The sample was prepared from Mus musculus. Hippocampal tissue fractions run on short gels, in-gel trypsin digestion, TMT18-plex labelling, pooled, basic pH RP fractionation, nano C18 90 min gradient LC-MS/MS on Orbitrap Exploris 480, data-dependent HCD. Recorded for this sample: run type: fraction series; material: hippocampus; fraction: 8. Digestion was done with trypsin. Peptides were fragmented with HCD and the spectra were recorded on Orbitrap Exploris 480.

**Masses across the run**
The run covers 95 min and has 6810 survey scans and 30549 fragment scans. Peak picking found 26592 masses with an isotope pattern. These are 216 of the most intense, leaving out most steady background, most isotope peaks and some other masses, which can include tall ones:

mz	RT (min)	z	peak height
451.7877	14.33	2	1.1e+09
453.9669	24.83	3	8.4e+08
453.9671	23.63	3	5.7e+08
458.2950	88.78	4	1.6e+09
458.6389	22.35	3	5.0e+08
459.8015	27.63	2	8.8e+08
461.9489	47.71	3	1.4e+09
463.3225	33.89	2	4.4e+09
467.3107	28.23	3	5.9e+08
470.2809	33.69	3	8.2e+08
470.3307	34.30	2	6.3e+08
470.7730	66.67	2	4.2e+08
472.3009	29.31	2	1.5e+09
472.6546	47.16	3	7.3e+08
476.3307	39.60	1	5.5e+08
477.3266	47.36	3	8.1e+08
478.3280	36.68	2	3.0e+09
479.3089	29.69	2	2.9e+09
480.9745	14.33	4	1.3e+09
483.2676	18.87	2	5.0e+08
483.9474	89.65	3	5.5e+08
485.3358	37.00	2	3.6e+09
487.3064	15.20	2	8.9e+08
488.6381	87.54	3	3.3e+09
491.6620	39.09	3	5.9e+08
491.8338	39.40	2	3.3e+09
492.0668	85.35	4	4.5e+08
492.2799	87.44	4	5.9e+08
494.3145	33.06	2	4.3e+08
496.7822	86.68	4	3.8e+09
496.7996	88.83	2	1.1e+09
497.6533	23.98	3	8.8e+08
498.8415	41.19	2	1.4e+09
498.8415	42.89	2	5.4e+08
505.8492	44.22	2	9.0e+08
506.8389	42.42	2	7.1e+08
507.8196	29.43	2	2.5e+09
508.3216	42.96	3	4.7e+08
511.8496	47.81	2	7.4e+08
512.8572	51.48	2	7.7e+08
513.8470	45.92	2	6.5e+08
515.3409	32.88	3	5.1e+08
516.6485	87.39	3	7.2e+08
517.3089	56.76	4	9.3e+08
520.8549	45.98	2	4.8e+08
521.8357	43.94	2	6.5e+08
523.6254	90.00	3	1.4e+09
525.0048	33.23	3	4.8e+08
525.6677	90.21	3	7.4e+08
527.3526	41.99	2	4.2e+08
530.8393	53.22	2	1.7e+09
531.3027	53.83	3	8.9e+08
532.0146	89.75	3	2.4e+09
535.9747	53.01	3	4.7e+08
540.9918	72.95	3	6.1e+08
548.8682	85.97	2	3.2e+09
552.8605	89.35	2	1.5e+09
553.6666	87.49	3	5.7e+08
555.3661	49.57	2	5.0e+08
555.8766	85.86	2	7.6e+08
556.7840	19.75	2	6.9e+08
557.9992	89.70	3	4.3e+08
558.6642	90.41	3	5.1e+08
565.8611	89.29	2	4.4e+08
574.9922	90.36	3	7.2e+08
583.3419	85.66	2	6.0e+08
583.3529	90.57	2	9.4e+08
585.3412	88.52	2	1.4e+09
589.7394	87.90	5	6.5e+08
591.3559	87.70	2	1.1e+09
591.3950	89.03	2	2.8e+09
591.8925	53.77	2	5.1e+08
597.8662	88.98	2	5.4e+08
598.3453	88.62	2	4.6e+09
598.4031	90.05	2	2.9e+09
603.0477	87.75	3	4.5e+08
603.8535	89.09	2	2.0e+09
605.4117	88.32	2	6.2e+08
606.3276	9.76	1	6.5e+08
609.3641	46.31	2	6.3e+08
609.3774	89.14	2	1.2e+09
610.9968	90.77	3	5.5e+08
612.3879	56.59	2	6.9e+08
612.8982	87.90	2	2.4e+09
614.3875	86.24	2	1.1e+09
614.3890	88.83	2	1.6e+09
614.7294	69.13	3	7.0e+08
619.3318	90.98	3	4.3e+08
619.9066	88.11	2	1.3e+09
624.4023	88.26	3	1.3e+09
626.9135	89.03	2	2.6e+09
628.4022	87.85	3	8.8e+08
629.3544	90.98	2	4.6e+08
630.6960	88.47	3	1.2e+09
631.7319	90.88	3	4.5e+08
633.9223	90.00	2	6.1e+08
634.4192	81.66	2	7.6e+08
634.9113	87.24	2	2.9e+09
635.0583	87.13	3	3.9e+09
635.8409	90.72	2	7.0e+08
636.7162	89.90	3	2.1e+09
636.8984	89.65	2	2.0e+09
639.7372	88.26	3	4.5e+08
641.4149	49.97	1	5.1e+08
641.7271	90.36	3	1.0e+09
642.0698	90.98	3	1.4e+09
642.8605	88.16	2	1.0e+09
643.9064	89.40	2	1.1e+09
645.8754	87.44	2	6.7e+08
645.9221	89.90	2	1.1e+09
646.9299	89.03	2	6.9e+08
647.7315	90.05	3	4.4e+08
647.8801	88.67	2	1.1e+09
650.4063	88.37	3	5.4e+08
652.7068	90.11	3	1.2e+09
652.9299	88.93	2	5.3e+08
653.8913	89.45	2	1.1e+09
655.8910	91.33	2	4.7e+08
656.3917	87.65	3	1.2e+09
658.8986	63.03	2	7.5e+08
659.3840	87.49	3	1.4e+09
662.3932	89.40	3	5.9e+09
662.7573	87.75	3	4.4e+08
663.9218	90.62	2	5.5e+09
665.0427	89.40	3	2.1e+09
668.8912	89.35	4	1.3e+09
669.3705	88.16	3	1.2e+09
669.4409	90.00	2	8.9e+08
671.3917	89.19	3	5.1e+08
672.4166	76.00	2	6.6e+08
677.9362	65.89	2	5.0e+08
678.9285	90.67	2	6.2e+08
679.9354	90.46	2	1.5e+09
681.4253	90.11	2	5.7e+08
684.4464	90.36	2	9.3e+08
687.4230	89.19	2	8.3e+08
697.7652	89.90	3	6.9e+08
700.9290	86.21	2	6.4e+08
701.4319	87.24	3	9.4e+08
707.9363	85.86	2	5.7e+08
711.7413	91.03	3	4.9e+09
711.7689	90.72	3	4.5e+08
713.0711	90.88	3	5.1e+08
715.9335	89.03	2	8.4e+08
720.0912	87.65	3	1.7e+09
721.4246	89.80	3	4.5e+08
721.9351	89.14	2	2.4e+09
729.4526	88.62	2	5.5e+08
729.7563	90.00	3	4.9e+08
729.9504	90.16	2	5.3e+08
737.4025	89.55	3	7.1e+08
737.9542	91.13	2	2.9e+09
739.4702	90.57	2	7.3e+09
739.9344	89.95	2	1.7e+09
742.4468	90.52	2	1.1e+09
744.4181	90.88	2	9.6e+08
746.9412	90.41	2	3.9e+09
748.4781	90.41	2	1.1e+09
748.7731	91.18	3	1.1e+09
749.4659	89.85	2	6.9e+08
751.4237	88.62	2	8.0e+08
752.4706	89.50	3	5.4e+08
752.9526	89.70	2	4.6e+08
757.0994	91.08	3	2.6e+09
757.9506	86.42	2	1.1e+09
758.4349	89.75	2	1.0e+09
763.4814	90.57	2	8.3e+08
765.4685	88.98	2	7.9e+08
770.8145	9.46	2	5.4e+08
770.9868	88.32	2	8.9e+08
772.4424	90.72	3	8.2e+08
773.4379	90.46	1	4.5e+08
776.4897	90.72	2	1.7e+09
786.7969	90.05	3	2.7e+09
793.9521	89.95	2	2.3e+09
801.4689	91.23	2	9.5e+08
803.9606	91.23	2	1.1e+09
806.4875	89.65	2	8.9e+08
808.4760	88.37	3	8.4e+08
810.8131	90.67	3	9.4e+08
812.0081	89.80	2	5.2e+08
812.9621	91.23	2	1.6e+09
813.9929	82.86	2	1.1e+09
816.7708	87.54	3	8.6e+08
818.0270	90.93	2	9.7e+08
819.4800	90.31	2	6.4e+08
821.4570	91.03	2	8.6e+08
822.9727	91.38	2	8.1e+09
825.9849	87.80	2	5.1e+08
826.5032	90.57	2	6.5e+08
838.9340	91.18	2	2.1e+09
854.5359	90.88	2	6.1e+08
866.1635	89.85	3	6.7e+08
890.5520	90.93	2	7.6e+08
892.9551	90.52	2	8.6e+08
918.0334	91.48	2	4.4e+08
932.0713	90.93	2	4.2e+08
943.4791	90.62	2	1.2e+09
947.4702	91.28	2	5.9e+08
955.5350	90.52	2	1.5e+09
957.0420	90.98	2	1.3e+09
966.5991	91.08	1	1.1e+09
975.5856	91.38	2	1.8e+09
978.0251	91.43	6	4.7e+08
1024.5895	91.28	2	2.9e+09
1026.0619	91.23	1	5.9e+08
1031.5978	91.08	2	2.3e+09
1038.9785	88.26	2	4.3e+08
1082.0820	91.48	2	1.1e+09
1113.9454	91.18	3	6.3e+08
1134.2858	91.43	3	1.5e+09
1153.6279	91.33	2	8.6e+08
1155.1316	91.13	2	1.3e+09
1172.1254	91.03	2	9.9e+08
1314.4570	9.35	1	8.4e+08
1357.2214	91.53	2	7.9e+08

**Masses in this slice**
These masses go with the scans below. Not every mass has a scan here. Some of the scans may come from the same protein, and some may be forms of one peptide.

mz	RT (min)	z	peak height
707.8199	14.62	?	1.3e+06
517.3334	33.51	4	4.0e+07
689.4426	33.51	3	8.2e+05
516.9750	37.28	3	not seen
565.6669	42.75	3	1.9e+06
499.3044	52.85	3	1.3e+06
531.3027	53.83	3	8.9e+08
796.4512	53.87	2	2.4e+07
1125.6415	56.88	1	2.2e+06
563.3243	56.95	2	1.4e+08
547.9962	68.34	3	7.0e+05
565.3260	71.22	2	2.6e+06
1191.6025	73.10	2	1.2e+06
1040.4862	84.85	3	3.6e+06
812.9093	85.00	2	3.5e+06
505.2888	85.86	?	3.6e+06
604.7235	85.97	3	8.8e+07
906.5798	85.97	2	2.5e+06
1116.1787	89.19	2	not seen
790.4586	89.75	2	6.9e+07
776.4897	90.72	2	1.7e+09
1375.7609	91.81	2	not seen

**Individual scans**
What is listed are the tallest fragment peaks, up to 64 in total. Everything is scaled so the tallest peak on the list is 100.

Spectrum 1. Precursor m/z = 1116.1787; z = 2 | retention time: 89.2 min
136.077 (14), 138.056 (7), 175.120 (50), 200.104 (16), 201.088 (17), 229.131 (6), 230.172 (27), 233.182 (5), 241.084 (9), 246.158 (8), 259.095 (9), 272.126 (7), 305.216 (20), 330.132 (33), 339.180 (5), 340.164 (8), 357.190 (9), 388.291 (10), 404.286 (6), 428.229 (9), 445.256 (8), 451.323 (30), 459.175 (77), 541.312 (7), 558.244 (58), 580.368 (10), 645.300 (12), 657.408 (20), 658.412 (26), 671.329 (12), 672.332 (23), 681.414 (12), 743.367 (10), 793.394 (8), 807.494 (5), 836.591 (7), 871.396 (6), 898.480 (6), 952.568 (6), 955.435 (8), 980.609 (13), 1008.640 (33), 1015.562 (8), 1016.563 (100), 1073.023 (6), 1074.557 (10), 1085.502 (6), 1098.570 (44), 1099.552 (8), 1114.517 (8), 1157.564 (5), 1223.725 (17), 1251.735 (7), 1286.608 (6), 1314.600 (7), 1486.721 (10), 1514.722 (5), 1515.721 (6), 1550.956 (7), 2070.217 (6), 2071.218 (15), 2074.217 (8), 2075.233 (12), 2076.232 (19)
Best match: (tmtpro)-VK(tmtpro)GDGTISAITEK(tmtpro) [90%]
Source protein: Sodium- and chloride-dependent GABA transporter 3 (Slc6a11, P31650)
Peak assignments: intact tag (305.22); b(1) (404.29); y(1) (451.32); y(2) (580.37); y(3) (681.41); b(2) (836.59); y(6) (952.57); b(4) (1008.64); y(9) (1223.73); b(10) (1550.96)

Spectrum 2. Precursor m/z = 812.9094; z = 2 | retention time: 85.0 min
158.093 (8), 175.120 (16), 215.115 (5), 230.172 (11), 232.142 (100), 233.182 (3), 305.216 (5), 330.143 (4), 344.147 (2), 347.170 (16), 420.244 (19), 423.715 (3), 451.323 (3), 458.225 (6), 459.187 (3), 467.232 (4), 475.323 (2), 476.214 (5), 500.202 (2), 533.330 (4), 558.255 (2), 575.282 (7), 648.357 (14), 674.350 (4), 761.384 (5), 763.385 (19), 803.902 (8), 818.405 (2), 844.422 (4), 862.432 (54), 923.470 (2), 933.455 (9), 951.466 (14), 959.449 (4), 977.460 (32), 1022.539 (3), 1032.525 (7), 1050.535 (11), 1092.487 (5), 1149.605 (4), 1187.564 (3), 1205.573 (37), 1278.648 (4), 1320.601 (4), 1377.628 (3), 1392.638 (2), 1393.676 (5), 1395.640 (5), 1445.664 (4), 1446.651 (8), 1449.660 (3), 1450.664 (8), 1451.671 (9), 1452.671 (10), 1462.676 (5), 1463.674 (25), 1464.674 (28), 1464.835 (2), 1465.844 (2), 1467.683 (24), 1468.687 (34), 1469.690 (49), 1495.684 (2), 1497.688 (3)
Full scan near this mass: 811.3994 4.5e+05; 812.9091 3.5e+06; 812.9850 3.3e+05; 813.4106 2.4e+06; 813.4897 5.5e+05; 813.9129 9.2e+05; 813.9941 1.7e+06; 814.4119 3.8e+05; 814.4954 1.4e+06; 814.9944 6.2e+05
Best match: (tmtpro)-DLDDTSVVEDGR [99%]
Source protein: Plexin-D1 (Plxnd1, Q3UH93)
Peak assignments: y(1)-NH3 (158.09); y(1) (175.12); y(2)-NH3 (215.12); y(2) (232.14); intact tag (305.22); y(3)-NH3 (330.14); int LDD (344.15); y(3) (347.17); b(1) (420.24); y(4)-NH3 (459.19); y(4) (476.21); b(2) (533.33); y(5)-NH3 (558.26); y(5) (575.28); b(3) (648.36); y(6) (674.35); y(7) (761.38); b(4) (763.39); precursor-H2O 2+ (803.90); y(8)-H2O (844.42); y(8) (862.43); a(6) (923.47); b(6)-H2O (933.46); b(6) (951.47); y(9)-H2O (959.45); y(9) (977.46); a(7) (1022.54); b(7)-H2O (1032.53); b(7) (1050.54); y(10) (1092.49); b(8) (1149.61); y(11)-H2O (1187.56); y(11) (1205.57); b(9) (1278.65); b(10) (1393.68)

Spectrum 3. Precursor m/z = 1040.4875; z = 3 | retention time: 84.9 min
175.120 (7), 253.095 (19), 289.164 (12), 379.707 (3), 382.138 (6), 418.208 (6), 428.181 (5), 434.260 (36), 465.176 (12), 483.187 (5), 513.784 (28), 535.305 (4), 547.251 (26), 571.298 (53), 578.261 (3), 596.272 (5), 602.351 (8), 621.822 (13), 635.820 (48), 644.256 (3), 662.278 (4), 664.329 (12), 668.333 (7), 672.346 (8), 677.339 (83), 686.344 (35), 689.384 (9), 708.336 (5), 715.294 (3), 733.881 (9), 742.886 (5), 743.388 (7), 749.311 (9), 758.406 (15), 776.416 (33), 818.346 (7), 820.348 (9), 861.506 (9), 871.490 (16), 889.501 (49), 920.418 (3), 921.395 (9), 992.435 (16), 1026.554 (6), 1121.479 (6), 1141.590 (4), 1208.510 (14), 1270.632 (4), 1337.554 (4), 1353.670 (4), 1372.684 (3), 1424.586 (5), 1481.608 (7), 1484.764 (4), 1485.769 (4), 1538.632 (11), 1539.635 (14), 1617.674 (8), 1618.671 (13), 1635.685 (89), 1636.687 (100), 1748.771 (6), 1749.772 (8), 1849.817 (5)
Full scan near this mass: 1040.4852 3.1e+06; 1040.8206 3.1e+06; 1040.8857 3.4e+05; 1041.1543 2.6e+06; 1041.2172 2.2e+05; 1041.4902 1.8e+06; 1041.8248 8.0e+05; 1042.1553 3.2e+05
Best match: (tmtpro)-EPASSIHDETLPGGSESEATASDEENR [99%]
Source protein: Microtubule-associated protein 1B (Map1b, P14873)
Peak assignments: y(1) (175.12); int HD (253.10); y(2) (289.16); int HDE (382.14); y(3) (418.21); int PGGSE (428.18); b(1) (434.26); int HDET (483.19); b(7) 2+ (513.78); y(4) (547.25); b(8) 2+ (571.30); b(3) (602.35); b(9) 2+ (635.82); y(5) (662.28); b(10)-H2O 2+ (677.34); b(10) 2+ (686.34); b(4) (689.38); b(11)-H2O 2+ (733.88); b(11) 2+ (742.89); b(11) 2+ isotope (743.39); y(6) (749.31); b(5)-H2O (758.41); b(5) (776.42); y(16) 2+ (818.35); y(7) (820.35); a(6) (861.51); b(6)-H2O (871.49); b(6) (889.50); y(8) (921.40); y(9) (992.44); b(7) (1026.55); y(10) (1121.48); b(8) (1141.59); y(11) (1208.51); b(9) (1270.63); y(12) (1337.55); b(10)-H2O (1353.67); y(13) (1424.59); y(14) (1481.61); b(11) (1484.76); b(11) isotope (1485.77); y(15) (1538.63); y(15) isotope (1539.64); y(16)-H2O (1617.67); y(16)-NH3 (1618.67); y(16) (1635.69); y(16) isotope (1636.69); y(17) (1748.77); y(17) isotope (1749.77); y(18) (1849.82)

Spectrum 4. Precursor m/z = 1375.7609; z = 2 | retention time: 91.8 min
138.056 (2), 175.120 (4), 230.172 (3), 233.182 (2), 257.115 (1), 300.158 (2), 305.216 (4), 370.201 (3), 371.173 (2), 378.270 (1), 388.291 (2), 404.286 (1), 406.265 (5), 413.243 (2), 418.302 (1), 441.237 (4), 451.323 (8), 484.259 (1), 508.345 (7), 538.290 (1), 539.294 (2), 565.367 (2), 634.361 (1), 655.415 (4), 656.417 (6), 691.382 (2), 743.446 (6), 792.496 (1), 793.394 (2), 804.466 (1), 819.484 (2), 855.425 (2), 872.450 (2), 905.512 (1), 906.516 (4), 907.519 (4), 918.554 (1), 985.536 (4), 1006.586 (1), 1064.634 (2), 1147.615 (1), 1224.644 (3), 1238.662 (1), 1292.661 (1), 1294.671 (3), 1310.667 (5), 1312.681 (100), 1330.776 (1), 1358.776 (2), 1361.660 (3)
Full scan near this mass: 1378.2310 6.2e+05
Best match: (tmtpro)-TPMGIILDALEQQEDNINK(tmtpro) [90%]
Source protein: PRA1 family protein 3 (Arl6ip5, Q8R5J9)
Peak assignments: intact tag (305.22); a(1) (378.27); b(1) (406.27); y(1) (451.32); y(2) (565.37); b(3) (634.36); b(4) (691.38); y(4) (792.50); b(5) (804.47); y(5) (907.52)

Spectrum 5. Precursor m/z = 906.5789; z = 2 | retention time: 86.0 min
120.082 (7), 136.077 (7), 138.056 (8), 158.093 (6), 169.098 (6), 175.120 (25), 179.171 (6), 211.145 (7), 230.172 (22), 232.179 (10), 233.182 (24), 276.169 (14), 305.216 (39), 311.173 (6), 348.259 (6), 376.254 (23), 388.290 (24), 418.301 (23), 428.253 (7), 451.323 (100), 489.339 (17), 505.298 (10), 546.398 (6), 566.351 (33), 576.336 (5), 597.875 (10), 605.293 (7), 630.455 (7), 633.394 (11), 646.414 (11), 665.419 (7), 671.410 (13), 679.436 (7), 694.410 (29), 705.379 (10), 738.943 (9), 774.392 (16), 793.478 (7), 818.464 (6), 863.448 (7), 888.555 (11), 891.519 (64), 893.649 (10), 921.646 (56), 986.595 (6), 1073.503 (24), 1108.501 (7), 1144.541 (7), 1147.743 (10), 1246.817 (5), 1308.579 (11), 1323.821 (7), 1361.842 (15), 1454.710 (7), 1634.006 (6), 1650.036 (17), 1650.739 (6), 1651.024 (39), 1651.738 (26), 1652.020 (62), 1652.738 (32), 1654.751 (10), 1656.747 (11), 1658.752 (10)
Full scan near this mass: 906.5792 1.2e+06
Best match: (tmtpro)-ALK(tmtpro)PEVDK(tmtpro) [99%]
Source protein: Catenin alpha-1 (Ctnna1, P26231)
Peak assignments: intact tag (305.22); a(1) (348.26); b(1) (376.25); y(1) (451.32); b(2) (489.34); y(2) (566.35); y(3) (665.42); y(5) (891.52); a(3) (893.65); b(3) (921.65); b(5) (1147.74); b(6) (1246.82); y(6) (1323.82); b(7) (1361.84)

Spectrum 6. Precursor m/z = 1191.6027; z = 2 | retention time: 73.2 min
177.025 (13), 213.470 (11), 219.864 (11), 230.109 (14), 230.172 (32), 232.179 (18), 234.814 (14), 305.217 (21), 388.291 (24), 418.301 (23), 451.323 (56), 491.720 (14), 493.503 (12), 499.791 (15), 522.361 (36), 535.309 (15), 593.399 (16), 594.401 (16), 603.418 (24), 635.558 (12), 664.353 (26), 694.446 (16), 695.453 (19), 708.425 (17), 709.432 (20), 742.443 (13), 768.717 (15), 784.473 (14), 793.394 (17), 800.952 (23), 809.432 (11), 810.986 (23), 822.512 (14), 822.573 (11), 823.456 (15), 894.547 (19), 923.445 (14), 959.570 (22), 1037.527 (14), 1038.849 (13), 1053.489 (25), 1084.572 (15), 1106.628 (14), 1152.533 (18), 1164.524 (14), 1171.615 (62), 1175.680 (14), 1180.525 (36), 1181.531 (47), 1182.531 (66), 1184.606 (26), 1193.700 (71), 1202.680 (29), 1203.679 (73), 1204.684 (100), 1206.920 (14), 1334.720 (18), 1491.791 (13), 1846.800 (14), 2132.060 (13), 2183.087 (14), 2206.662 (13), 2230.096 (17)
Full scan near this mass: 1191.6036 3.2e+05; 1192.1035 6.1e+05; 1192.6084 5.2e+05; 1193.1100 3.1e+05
Best match: (tmtpro)-TEEEEEEPPDAQTAAK(tmtpro) [99%]
Source protein: Regulator of G-protein signaling 10 (Rgs10, Q9CQE5)
Peak assignments: intact tag (305.22); y(1) (451.32); y(2) (522.36); b(2) (535.31); y(3) (593.40); b(3) (664.35); y(4) (694.45); b(4) (793.39); y(5) (822.51); a(7) (1152.53); b(7) (1180.53); b(7) isotope (1181.53); b(7) 2nd isotope (1182.53); y(9) (1202.68)

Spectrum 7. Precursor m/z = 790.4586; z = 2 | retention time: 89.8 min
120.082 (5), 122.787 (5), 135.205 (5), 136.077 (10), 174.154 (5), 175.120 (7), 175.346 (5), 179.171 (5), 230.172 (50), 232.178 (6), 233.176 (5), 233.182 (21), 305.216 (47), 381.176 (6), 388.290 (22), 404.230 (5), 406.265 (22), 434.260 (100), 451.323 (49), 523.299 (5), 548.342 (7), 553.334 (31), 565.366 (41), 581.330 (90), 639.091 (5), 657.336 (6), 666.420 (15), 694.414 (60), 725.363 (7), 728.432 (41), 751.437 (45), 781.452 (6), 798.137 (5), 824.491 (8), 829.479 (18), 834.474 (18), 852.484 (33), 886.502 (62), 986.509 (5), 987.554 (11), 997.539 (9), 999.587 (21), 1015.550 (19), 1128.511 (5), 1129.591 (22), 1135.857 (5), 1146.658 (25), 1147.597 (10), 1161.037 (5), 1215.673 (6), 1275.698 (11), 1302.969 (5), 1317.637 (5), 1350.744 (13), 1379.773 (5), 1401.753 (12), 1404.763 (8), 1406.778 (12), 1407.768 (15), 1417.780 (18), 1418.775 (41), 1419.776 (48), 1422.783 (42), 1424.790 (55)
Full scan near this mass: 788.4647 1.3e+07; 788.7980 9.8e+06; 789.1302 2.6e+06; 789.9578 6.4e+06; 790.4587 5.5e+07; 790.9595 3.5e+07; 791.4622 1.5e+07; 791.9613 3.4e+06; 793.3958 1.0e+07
Best match: (tmtpro)-EFLGTYNK(tmtpro) [99%]
Source protein: Mitochondrial import inner membrane translocase subunit Tim9 (Timm9, Q9WV98)
Peak assignments: imm F (120.08); imm Y (136.08); intact tag (305.22); a(1) (406.27); b(1) (434.26); y(1) (451.32); y(2)-NH3 (548.34); a(2) (553.33); y(2) (565.37); b(2) (581.33); a(3) (666.42); b(3) (694.41); y(3) (728.43); b(4) (751.44); precursor-H2O 2+ (781.45); a(5) (824.49); y(4) (829.48); b(5)-H2O (834.47); b(5) (852.48); y(5) (886.50); a(6) (987.55); b(6)-H2O (997.54); y(6) (999.59); b(6) (1015.55); b(7) (1129.59); y(7) (1146.66)

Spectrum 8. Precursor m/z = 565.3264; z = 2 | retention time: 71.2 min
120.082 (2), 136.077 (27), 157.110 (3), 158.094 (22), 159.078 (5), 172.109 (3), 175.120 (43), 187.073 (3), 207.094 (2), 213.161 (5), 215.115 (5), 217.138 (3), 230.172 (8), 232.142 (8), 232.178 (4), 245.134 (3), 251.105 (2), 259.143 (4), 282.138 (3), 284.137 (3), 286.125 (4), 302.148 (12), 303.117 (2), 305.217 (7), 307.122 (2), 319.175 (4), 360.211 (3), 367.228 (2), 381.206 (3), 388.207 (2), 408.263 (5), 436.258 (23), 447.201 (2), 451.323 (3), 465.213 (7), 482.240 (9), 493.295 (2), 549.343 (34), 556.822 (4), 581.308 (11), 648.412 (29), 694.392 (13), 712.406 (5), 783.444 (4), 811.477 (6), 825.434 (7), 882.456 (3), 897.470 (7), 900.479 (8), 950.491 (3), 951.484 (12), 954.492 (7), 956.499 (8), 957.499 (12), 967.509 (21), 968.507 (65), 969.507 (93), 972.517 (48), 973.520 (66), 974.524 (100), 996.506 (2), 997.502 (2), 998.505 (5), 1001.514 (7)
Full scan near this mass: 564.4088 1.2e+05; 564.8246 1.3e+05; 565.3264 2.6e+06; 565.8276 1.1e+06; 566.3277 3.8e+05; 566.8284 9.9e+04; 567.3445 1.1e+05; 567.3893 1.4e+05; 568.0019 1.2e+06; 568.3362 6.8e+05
Best match: (tmtpro)-MIVYSGR [99%]
Source protein: Seizure 6-like protein (Sez6l, Q6P1D5)
Peak assignments: imm Y (136.08); y(1)-H2O (157.11); y(1)-NH3 (158.09); y(1) (175.12); y(2)-NH3 (215.12); y(2) (232.14); y(3)-NH3 (302.15); intact tag (305.22); y(3) (319.18); a(1) (408.26); b(1) (436.26); y(4)-NH3 (465.21); y(4) (482.24); b(2) (549.34); y(5) (581.31); b(3) (648.41); y(6) (694.39); b(4) (811.48)

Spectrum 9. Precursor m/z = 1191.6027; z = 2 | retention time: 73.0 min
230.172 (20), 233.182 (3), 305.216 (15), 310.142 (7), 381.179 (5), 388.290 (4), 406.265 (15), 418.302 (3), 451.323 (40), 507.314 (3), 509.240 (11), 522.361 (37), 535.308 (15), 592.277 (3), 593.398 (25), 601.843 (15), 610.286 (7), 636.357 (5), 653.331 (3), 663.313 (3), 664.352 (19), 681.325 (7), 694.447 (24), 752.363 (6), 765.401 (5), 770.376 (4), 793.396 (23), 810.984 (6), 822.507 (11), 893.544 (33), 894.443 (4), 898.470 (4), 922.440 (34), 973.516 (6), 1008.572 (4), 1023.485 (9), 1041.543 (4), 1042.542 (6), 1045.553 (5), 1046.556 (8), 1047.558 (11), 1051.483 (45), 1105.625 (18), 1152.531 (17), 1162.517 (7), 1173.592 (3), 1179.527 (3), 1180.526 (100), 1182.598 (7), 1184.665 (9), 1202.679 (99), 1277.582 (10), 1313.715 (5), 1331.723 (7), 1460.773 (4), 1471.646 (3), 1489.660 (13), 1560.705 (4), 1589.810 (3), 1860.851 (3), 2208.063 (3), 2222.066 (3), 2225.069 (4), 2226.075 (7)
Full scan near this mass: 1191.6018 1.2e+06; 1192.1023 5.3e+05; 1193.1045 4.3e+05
Same precursor as scan 6 and at about the same time. Recurring here: that scan's b(4), b(7), y(1), y(2), y(3), y(4), y(5) and y(9).
Best match: (tmtpro)-TEEEEEEPPDAQTAAK(tmtpro) [99%]
Source protein: Regulator of G-protein signaling 10 (Rgs10, Q9CQE5)
Peak assignments: intact tag (305.22); int PPD (310.14); int PPDA (381.18); b(1) (406.27); y(1) (451.32); a(2) (507.31); int PPDAQ (509.24); y(2) (522.36); b(2) (535.31); y(3) (593.40); y(9) 2+ (601.84); int PPDAQT (610.29); a(3) (636.36); b(3) (664.35); y(4) (694.45); a(4) (765.40); b(4) (793.40); y(5) (822.51); y(6) (893.54); a(5) (894.44); b(5) (922.44); y(7) (1008.57); a(6) (1023.49); b(6) (1051.48); y(8) (1105.63); a(7) (1152.53); b(7)-H2O (1162.52); b(7) (1180.53); precursor-H2O 2+ (1182.60); y(9)-H2O (1184.67); y(9) (1202.68); b(8) (1277.58); y(10)-H2O (1313.72); y(10) (1331.72); y(11) (1460.77); b(10)-H2O (1471.65); b(10) (1489.66); b(11) (1560.71); y(12) (1589.81); b(14) (1860.85)

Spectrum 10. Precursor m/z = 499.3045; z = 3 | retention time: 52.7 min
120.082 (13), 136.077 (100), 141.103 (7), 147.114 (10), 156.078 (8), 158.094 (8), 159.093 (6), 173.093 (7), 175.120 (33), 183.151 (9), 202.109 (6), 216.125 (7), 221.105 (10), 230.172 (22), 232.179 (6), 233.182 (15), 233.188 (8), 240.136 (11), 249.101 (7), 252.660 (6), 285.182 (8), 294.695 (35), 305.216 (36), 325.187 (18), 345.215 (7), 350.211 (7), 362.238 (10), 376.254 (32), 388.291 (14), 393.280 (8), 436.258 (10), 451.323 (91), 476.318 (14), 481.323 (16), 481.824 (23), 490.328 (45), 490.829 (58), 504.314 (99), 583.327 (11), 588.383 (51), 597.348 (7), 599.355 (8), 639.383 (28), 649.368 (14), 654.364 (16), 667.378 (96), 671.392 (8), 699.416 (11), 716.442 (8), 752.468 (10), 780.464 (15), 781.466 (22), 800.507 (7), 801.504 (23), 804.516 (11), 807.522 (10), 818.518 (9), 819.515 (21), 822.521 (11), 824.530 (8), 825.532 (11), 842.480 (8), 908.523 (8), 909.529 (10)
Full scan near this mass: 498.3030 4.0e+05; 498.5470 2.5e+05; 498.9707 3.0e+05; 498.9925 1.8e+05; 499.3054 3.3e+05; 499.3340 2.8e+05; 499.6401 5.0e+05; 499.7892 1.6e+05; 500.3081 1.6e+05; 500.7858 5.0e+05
Best match: (tmtpro)-AQYLQHK(tmtpro) [99%]
Source protein: High mobility group protein 2-like 1 (Hmgxb4, Q80Y32)
Peak assignments: imm Y (136.08); y(2) 2+ (294.70); intact tag (305.22); y(3)-NH3 2+ (350.21); b(1) (376.25); y(1) (451.32); a(2) (476.32); b(2) (504.31); y(2) (588.38); a(3) (639.38); b(3)-H2O (649.37); b(3) (667.38); y(3)-NH3 (699.42); y(3) (716.44); a(4) (752.47); b(4) (780.46); b(5) (908.52)

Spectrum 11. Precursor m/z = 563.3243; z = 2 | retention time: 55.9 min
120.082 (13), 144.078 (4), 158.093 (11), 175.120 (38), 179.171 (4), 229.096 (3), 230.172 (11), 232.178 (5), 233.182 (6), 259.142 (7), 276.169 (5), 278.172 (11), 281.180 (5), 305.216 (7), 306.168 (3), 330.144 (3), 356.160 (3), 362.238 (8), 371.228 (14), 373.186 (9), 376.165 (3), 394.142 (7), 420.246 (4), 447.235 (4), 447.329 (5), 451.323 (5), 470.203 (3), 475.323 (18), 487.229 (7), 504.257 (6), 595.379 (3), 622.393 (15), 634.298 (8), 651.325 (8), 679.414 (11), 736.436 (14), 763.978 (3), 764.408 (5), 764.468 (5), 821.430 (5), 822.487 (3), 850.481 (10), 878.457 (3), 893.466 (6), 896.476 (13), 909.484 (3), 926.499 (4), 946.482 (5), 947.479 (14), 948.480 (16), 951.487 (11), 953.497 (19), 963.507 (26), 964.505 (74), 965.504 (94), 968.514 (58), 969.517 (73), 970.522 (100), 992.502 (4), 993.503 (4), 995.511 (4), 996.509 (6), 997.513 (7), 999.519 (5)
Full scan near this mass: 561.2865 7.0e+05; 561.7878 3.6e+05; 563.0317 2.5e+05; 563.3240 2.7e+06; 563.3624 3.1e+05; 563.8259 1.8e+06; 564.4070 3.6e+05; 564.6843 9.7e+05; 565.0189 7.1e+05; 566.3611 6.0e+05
Best match: (tmtpro)-GLFGGNTR [99%]
Source protein: Beta-soluble NSF attachment protein (Napb, P28663)
Peak assignments: imm F (120.08); y(1)-NH3 (158.09); y(1) (175.12); int GGN (229.10); y(2)-NH3 (259.14); y(2) (276.17); intact tag (305.22); int GGNT (330.14); b(1) (362.24); y(3)-NH3 (373.19); int FGGN (376.17); y(4) (447.24); a(2) (447.33); b(2) (475.32); y(5)-NH3 (487.23); y(5) (504.26); b(3) (622.39); y(6)-NH3 (634.30); y(6) (651.33); b(4) (679.41); b(5) (736.44); y(7) (764.41); a(6) (822.49); b(6) (850.48)

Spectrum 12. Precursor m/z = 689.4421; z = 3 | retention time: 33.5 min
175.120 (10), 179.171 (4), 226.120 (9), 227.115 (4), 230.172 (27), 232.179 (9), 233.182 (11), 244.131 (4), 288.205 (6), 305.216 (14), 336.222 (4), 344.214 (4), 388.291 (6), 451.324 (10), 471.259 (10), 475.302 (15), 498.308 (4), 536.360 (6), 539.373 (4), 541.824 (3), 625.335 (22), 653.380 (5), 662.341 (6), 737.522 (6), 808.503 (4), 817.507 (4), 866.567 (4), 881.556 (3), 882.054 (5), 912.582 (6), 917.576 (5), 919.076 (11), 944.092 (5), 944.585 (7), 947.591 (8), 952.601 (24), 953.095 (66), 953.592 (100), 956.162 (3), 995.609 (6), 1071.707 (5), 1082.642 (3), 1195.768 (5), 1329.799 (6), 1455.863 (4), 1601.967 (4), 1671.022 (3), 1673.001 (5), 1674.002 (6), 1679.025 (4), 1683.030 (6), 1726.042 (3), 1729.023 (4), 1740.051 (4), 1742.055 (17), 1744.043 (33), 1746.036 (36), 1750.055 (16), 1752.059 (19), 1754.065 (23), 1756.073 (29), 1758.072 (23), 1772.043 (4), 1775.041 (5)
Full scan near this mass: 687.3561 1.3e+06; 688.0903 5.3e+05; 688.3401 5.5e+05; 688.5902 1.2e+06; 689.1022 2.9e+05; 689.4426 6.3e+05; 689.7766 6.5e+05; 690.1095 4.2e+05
Best match: (tmtpro)-K(tmtpro)EESTK(tmtpro)K(tmtpro) [90%]
Source protein: Microtubule-associated protein 1B (Map1b, P14873)
Peak assignments: intact tag (305.22); y(1) (451.32); b(3) 2+ (498.31); y(4) 2+ (536.36); b(4) 2+ (541.82); b(1) (737.52); b(6) 2+ (808.50); b(2) (866.57); b(3) (995.61); y(4) (1071.71); b(4) (1082.64); y(6) (1329.80)

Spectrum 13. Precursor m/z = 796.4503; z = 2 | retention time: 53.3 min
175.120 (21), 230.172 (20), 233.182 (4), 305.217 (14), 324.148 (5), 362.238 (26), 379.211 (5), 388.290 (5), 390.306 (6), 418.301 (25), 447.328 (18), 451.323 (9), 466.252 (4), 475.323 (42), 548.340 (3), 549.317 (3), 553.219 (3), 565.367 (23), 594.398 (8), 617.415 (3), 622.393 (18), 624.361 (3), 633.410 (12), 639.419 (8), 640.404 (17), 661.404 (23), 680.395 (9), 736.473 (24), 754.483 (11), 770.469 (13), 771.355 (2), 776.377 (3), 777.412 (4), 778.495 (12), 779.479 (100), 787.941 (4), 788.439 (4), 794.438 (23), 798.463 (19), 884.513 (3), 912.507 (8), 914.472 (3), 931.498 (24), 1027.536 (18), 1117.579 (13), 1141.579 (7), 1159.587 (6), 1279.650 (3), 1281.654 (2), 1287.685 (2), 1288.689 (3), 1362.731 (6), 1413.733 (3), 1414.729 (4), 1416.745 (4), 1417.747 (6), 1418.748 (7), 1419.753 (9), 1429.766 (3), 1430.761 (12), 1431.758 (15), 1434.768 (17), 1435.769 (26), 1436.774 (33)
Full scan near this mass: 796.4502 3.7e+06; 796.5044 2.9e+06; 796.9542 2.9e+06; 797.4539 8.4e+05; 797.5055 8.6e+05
Best match: (tmtpro)-GIWHNDNK(tmtpro) [99%]
Source protein: Creatine kinase B-type (Ckb, Q04447) (or a close relative)
Peak assignments: intact tag (305.22); b(1) (362.24); a(2) (447.33); y(1) (451.32); y(5) 2+ (466.25); b(2) (475.32); y(2)-NH3 (548.34); int WHND (553.22); y(2) (565.37); a(3) (633.41); b(3) (661.40); y(3) (680.40); a(4) (770.47); y(4)-NH3 (777.41); precursor-NH3 2+ (787.94); precursor-NH3 2+ isotope (788.44); y(4) (794.44); b(4) (798.46); a(5) (884.51); b(5) (912.51); y(5)-NH3 (914.47); y(5) (931.50); b(6) (1027.54); y(6) (1117.58); b(7) (1141.58)

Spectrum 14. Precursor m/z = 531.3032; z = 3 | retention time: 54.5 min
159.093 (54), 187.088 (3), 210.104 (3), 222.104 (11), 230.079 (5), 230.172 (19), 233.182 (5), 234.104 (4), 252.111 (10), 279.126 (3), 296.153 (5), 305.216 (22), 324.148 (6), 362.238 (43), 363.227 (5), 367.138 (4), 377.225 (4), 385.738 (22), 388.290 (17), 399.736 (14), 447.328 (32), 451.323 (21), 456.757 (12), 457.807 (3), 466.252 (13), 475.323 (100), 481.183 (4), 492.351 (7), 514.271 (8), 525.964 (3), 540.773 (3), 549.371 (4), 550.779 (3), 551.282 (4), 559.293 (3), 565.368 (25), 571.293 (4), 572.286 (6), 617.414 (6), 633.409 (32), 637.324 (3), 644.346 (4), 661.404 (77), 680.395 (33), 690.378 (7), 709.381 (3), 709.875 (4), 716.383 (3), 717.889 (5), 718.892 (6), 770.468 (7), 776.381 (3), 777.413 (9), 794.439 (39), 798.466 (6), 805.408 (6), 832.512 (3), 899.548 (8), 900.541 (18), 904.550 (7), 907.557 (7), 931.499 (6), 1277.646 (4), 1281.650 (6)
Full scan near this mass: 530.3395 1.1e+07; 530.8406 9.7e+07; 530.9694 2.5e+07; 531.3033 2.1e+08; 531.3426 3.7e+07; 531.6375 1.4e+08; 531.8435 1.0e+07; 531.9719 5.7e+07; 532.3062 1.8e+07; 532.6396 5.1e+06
Same neutral mass as scan 13, in a different charge state. Shared peaks include scan 13's b(3), b(4), y(1), y(2), y(3), y(4), y(5) and y(5) 2+.
Best match: (tmtpro)-GIWHNDNK(tmtpro) [99%]
Source protein: Creatine kinase B-type (Ckb, Q04447) (or a close relative)
Peak assignments: imm W (159.09); int ND (230.08); int HN (252.11); int WH-CO (296.15); intact tag (305.22); int WH (324.15); b(1) (362.24); int HND (367.14); b(4) 2+ (399.74); a(2) (447.33); y(1) (451.32); b(5) 2+ (456.76); y(5) 2+ (466.25); b(2) (475.32); int HNDN (481.18); b(6) 2+ (514.27); y(6)-NH3 2+ (550.78); y(6)-NH3 2+ isotope (551.28); y(6) 2+ (559.29); y(2) (565.37); b(7) 2+ (571.29); a(3) (633.41); b(3) (661.40); y(3) (680.40); a(4) (770.47); y(4)-NH3 (777.41); y(4) (794.44); b(4) (798.47); y(5) (931.50)

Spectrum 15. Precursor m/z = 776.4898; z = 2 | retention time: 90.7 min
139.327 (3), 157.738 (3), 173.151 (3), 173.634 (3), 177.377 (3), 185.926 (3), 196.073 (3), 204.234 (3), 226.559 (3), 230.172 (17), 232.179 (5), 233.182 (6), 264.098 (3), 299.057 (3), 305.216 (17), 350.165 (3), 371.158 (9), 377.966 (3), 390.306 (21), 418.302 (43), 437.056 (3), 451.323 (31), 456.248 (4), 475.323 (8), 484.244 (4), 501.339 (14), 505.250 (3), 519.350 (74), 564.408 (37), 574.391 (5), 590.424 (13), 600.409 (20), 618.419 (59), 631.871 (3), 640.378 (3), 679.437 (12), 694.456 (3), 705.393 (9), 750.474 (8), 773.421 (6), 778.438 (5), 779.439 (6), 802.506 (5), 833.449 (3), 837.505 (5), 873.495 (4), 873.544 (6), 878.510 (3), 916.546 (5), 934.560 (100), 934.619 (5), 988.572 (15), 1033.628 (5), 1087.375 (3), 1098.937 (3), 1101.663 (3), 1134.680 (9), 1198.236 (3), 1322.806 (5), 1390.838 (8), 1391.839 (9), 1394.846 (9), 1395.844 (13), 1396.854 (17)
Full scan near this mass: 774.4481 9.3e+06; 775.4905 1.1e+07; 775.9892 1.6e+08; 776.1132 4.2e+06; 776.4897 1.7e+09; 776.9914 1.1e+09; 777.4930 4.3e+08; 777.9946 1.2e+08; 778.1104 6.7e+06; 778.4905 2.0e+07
Best match: (tmtpro)-LTVPSADLK(tmtpro) [99%]
Source protein: Sodium- and chloride-dependent GABA transporter 3 (Slc6a11, P31650)
Peak assignments: intact tag (305.22); int PSAD (371.16); a(1) (390.31); b(1) (418.30); y(1) (451.32); int PSADL (484.24); b(2)-H2O (501.34); b(2) (519.35); y(2) (564.41); a(3) (590.42); b(3)-H2O (600.41); b(3) (618.42); y(3) (679.44); y(4) (750.47); b(5) (802.51); y(5) (837.51); b(6) (873.54); y(6)-H2O (916.55); y(6) (934.56); b(7) (988.57); y(7) (1033.63); b(8) (1101.66); y(8) (1134.68)

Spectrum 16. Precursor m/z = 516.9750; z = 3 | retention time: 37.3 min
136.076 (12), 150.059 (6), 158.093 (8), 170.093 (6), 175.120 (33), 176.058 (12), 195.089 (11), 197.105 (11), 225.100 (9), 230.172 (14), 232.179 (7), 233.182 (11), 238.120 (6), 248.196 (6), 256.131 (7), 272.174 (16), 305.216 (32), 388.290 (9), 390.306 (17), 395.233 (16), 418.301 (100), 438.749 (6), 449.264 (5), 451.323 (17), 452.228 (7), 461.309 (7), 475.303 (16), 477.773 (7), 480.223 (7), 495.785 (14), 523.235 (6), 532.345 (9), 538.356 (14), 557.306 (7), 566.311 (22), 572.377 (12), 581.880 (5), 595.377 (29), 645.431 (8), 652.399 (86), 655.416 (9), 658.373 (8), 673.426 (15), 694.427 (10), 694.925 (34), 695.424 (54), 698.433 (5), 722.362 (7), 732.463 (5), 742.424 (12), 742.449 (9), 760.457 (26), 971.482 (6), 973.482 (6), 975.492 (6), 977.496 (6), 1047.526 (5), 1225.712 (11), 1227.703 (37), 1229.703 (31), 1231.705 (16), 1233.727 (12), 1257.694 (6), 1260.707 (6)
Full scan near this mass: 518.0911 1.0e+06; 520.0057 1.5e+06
Best match: (tmtpro)-LPGTSHGGSK(tmtpro) [99%]
Source protein: Structural maintenance of chromosomes flexible hinge domain-containing protein 1 (Smchd1, Q6P5D8)
Peak assignments: int HG (195.09); int SH-CO (197.11); int SH (225.10); int PGT-H2O (238.12); int PGT (256.13); intact tag (305.22); a(1) (390.31); y(5) 2+ (395.23); b(1) (418.30); y(6) 2+ (438.75); b(6) 2+ (449.26); y(1) (451.32); b(7) 2+ (477.77); int PGTSH (480.22); y(2) (538.36); y(9)-H2O 2+ (557.31); y(9) 2+ (566.31); b(3) (572.38); y(3) (595.38); a(4) (645.43); y(4) (652.40); b(4)-H2O (655.42); b(4) (673.43); a(5) (732.46); b(5)-H2O (742.45); b(5) (760.46)

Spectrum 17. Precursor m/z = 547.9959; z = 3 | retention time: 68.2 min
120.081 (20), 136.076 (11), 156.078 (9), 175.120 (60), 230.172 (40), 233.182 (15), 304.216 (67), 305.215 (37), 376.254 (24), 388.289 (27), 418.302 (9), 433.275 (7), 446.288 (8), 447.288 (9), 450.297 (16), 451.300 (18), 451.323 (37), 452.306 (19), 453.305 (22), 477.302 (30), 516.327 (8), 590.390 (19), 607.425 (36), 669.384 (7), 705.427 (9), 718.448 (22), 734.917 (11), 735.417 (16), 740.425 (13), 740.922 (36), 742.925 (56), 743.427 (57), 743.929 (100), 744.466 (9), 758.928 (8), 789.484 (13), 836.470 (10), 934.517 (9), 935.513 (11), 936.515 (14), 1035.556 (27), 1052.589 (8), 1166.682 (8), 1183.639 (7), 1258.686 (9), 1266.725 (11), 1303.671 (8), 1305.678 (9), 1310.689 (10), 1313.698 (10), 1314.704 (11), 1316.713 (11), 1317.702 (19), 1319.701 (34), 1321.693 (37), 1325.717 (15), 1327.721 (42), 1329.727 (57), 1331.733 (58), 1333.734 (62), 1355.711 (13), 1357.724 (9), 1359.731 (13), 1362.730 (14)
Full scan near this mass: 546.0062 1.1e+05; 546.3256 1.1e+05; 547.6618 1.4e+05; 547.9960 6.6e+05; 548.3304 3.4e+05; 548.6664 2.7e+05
Best match: (tmtpro)-ATLQAMDK(tmtpro)R [99%]
Source protein: Kynurenine--oxoglutarate transaminase 1 (Kyat1, Q8BTY1)
Peak assignments: y(1) (175.12); y(2) 2+ (304.22); intact tag (305.22); b(1) (376.25); b(2) (477.30); b(3) (590.39); y(2) (607.43); y(3)-NH3 (705.43); b(4) (718.45); b(5) (789.48); y(4)-NH3 (836.47); b(7) (1035.56); y(6) (1052.59); y(8) (1266.73)

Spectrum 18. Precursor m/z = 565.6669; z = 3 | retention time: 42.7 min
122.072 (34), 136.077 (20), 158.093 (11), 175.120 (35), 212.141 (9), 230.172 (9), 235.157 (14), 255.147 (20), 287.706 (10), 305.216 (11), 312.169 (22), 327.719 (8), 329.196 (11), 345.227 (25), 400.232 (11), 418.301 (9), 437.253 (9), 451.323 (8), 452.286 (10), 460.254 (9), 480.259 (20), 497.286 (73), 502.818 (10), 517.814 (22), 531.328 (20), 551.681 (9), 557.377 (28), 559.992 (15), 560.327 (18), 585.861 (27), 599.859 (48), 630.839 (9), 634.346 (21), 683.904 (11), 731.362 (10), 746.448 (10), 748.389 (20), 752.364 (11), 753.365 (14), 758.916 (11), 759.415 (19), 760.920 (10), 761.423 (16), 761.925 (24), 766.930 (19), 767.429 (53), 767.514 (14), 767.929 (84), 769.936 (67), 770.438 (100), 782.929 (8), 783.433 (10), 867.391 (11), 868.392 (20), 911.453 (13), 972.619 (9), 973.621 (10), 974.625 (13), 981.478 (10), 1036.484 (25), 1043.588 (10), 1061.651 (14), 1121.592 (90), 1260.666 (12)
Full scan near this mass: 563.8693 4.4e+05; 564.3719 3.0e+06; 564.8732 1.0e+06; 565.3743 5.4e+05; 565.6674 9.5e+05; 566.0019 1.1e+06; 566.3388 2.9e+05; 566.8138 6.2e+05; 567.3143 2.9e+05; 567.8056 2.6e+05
Best match: (tmtpro)-LRPLYNHPAGPR [99%]
Source protein: Mitochondrial pyruvate carrier 2 (Mpc2, Q9D023)
Peak assignments: imm Y (136.08); y(1)-NH3 (158.09); y(1) (175.12); y(2)-NH3 (255.15); b(2) 2+ (287.71); intact tag (305.22); y(3)-NH3 (312.17); b(3)-NH3 2+ (327.72); y(3) (329.20); y(4) (400.23); b(1) (418.30); y(5)-NH3 (480.26); y(5) (497.29); b(6) 2+ (531.33); b(2)-NH3 (557.38); precursor-NH3 3+ (559.99); precursor-NH3 3+ isotope (560.33); b(7) 2+ (599.86); y(11)-NH3 2+ (630.84); y(6) (634.35); b(9) 2+ (683.90); y(7)-NH3 (731.36); y(7) (748.39); b(4)-NH3 (767.51); y(8) (911.45); b(6) (1061.65); y(10) (1121.59); y(11)-NH3 (1260.67)

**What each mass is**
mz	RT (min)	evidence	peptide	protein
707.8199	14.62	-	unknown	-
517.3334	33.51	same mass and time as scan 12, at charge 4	(tmtpro)-K(tmtpro)EESTK(tmtpro)K(tmtpro)	Map1b
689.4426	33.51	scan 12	(tmtpro)-K(tmtpro)EESTK(tmtpro)K(tmtpro)	Map1b
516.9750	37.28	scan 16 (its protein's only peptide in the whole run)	(tmtpro)-LPGTSHGGSK(tmtpro)	Smchd1 (rests on one peptide)
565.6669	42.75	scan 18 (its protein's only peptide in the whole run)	(tmtpro)-LRPLYNHPAGPR	Mpc2 (rests on one peptide)
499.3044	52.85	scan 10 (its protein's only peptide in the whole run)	(tmtpro)-AQYLQHK(tmtpro)	Hmgxb4 (rests on one peptide)
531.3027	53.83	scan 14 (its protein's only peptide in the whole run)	(tmtpro)-GIWHNDNK(tmtpro)	Ckb (or a close relative) (rests on one peptide)
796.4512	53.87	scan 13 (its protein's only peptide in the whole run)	(tmtpro)-GIWHNDNK(tmtpro)	Ckb (or a close relative) (rests on one peptide)
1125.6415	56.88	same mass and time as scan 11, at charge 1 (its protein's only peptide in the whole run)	(tmtpro)-GLFGGNTR	Napb (rests on one peptide)
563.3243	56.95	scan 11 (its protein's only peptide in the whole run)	(tmtpro)-GLFGGNTR	Napb (rests on one peptide)
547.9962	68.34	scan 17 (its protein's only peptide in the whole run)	(tmtpro)-ATLQAMDK(tmtpro)R	Kyat1 (rests on one peptide)
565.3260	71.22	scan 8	(tmtpro)-MIVYSGR	Sez6l
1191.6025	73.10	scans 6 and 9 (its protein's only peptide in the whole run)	(tmtpro)-TEEEEEEPPDAQTAAK(tmtpro)	Rgs10 (rests on one peptide)
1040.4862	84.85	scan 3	(tmtpro)-EPASSIHDETLPGGSESEATASDEENR	Map1b
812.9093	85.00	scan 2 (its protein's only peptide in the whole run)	(tmtpro)-DLDDTSVVEDGR	Plxnd1 (rests on one peptide)
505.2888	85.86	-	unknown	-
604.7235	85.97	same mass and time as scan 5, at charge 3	(tmtpro)-ALK(tmtpro)PEVDK(tmtpro)	Ctnna1
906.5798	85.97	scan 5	(tmtpro)-ALK(tmtpro)PEVDK(tmtpro)	Ctnna1
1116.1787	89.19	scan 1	(tmtpro)-VK(tmtpro)GDGTISAITEK(tmtpro)	Slc6a11
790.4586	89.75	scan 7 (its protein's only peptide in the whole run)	(tmtpro)-EFLGTYNK(tmtpro)	Timm9 (rests on one peptide)
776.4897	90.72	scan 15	(tmtpro)-LTVPSADLK(tmtpro)	Slc6a11
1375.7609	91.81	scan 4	(tmtpro)-TPMGIILDALEQQEDNINK(tmtpro)	Arl6ip5

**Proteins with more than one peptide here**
- Scans 1 and 15: 2 peptides of Sodium- and chloride-dependent GABA transporter 3 (Slc6a11, P31650). These scans cover residues 582-590 and 611-623 of its 627 residues.
- Scans 3 and 12: 2 peptides of Microtubule-associated protein 1B (Map1b, P14873). These scans cover residues 759-765 and 1077-1103 of its 2464 residues.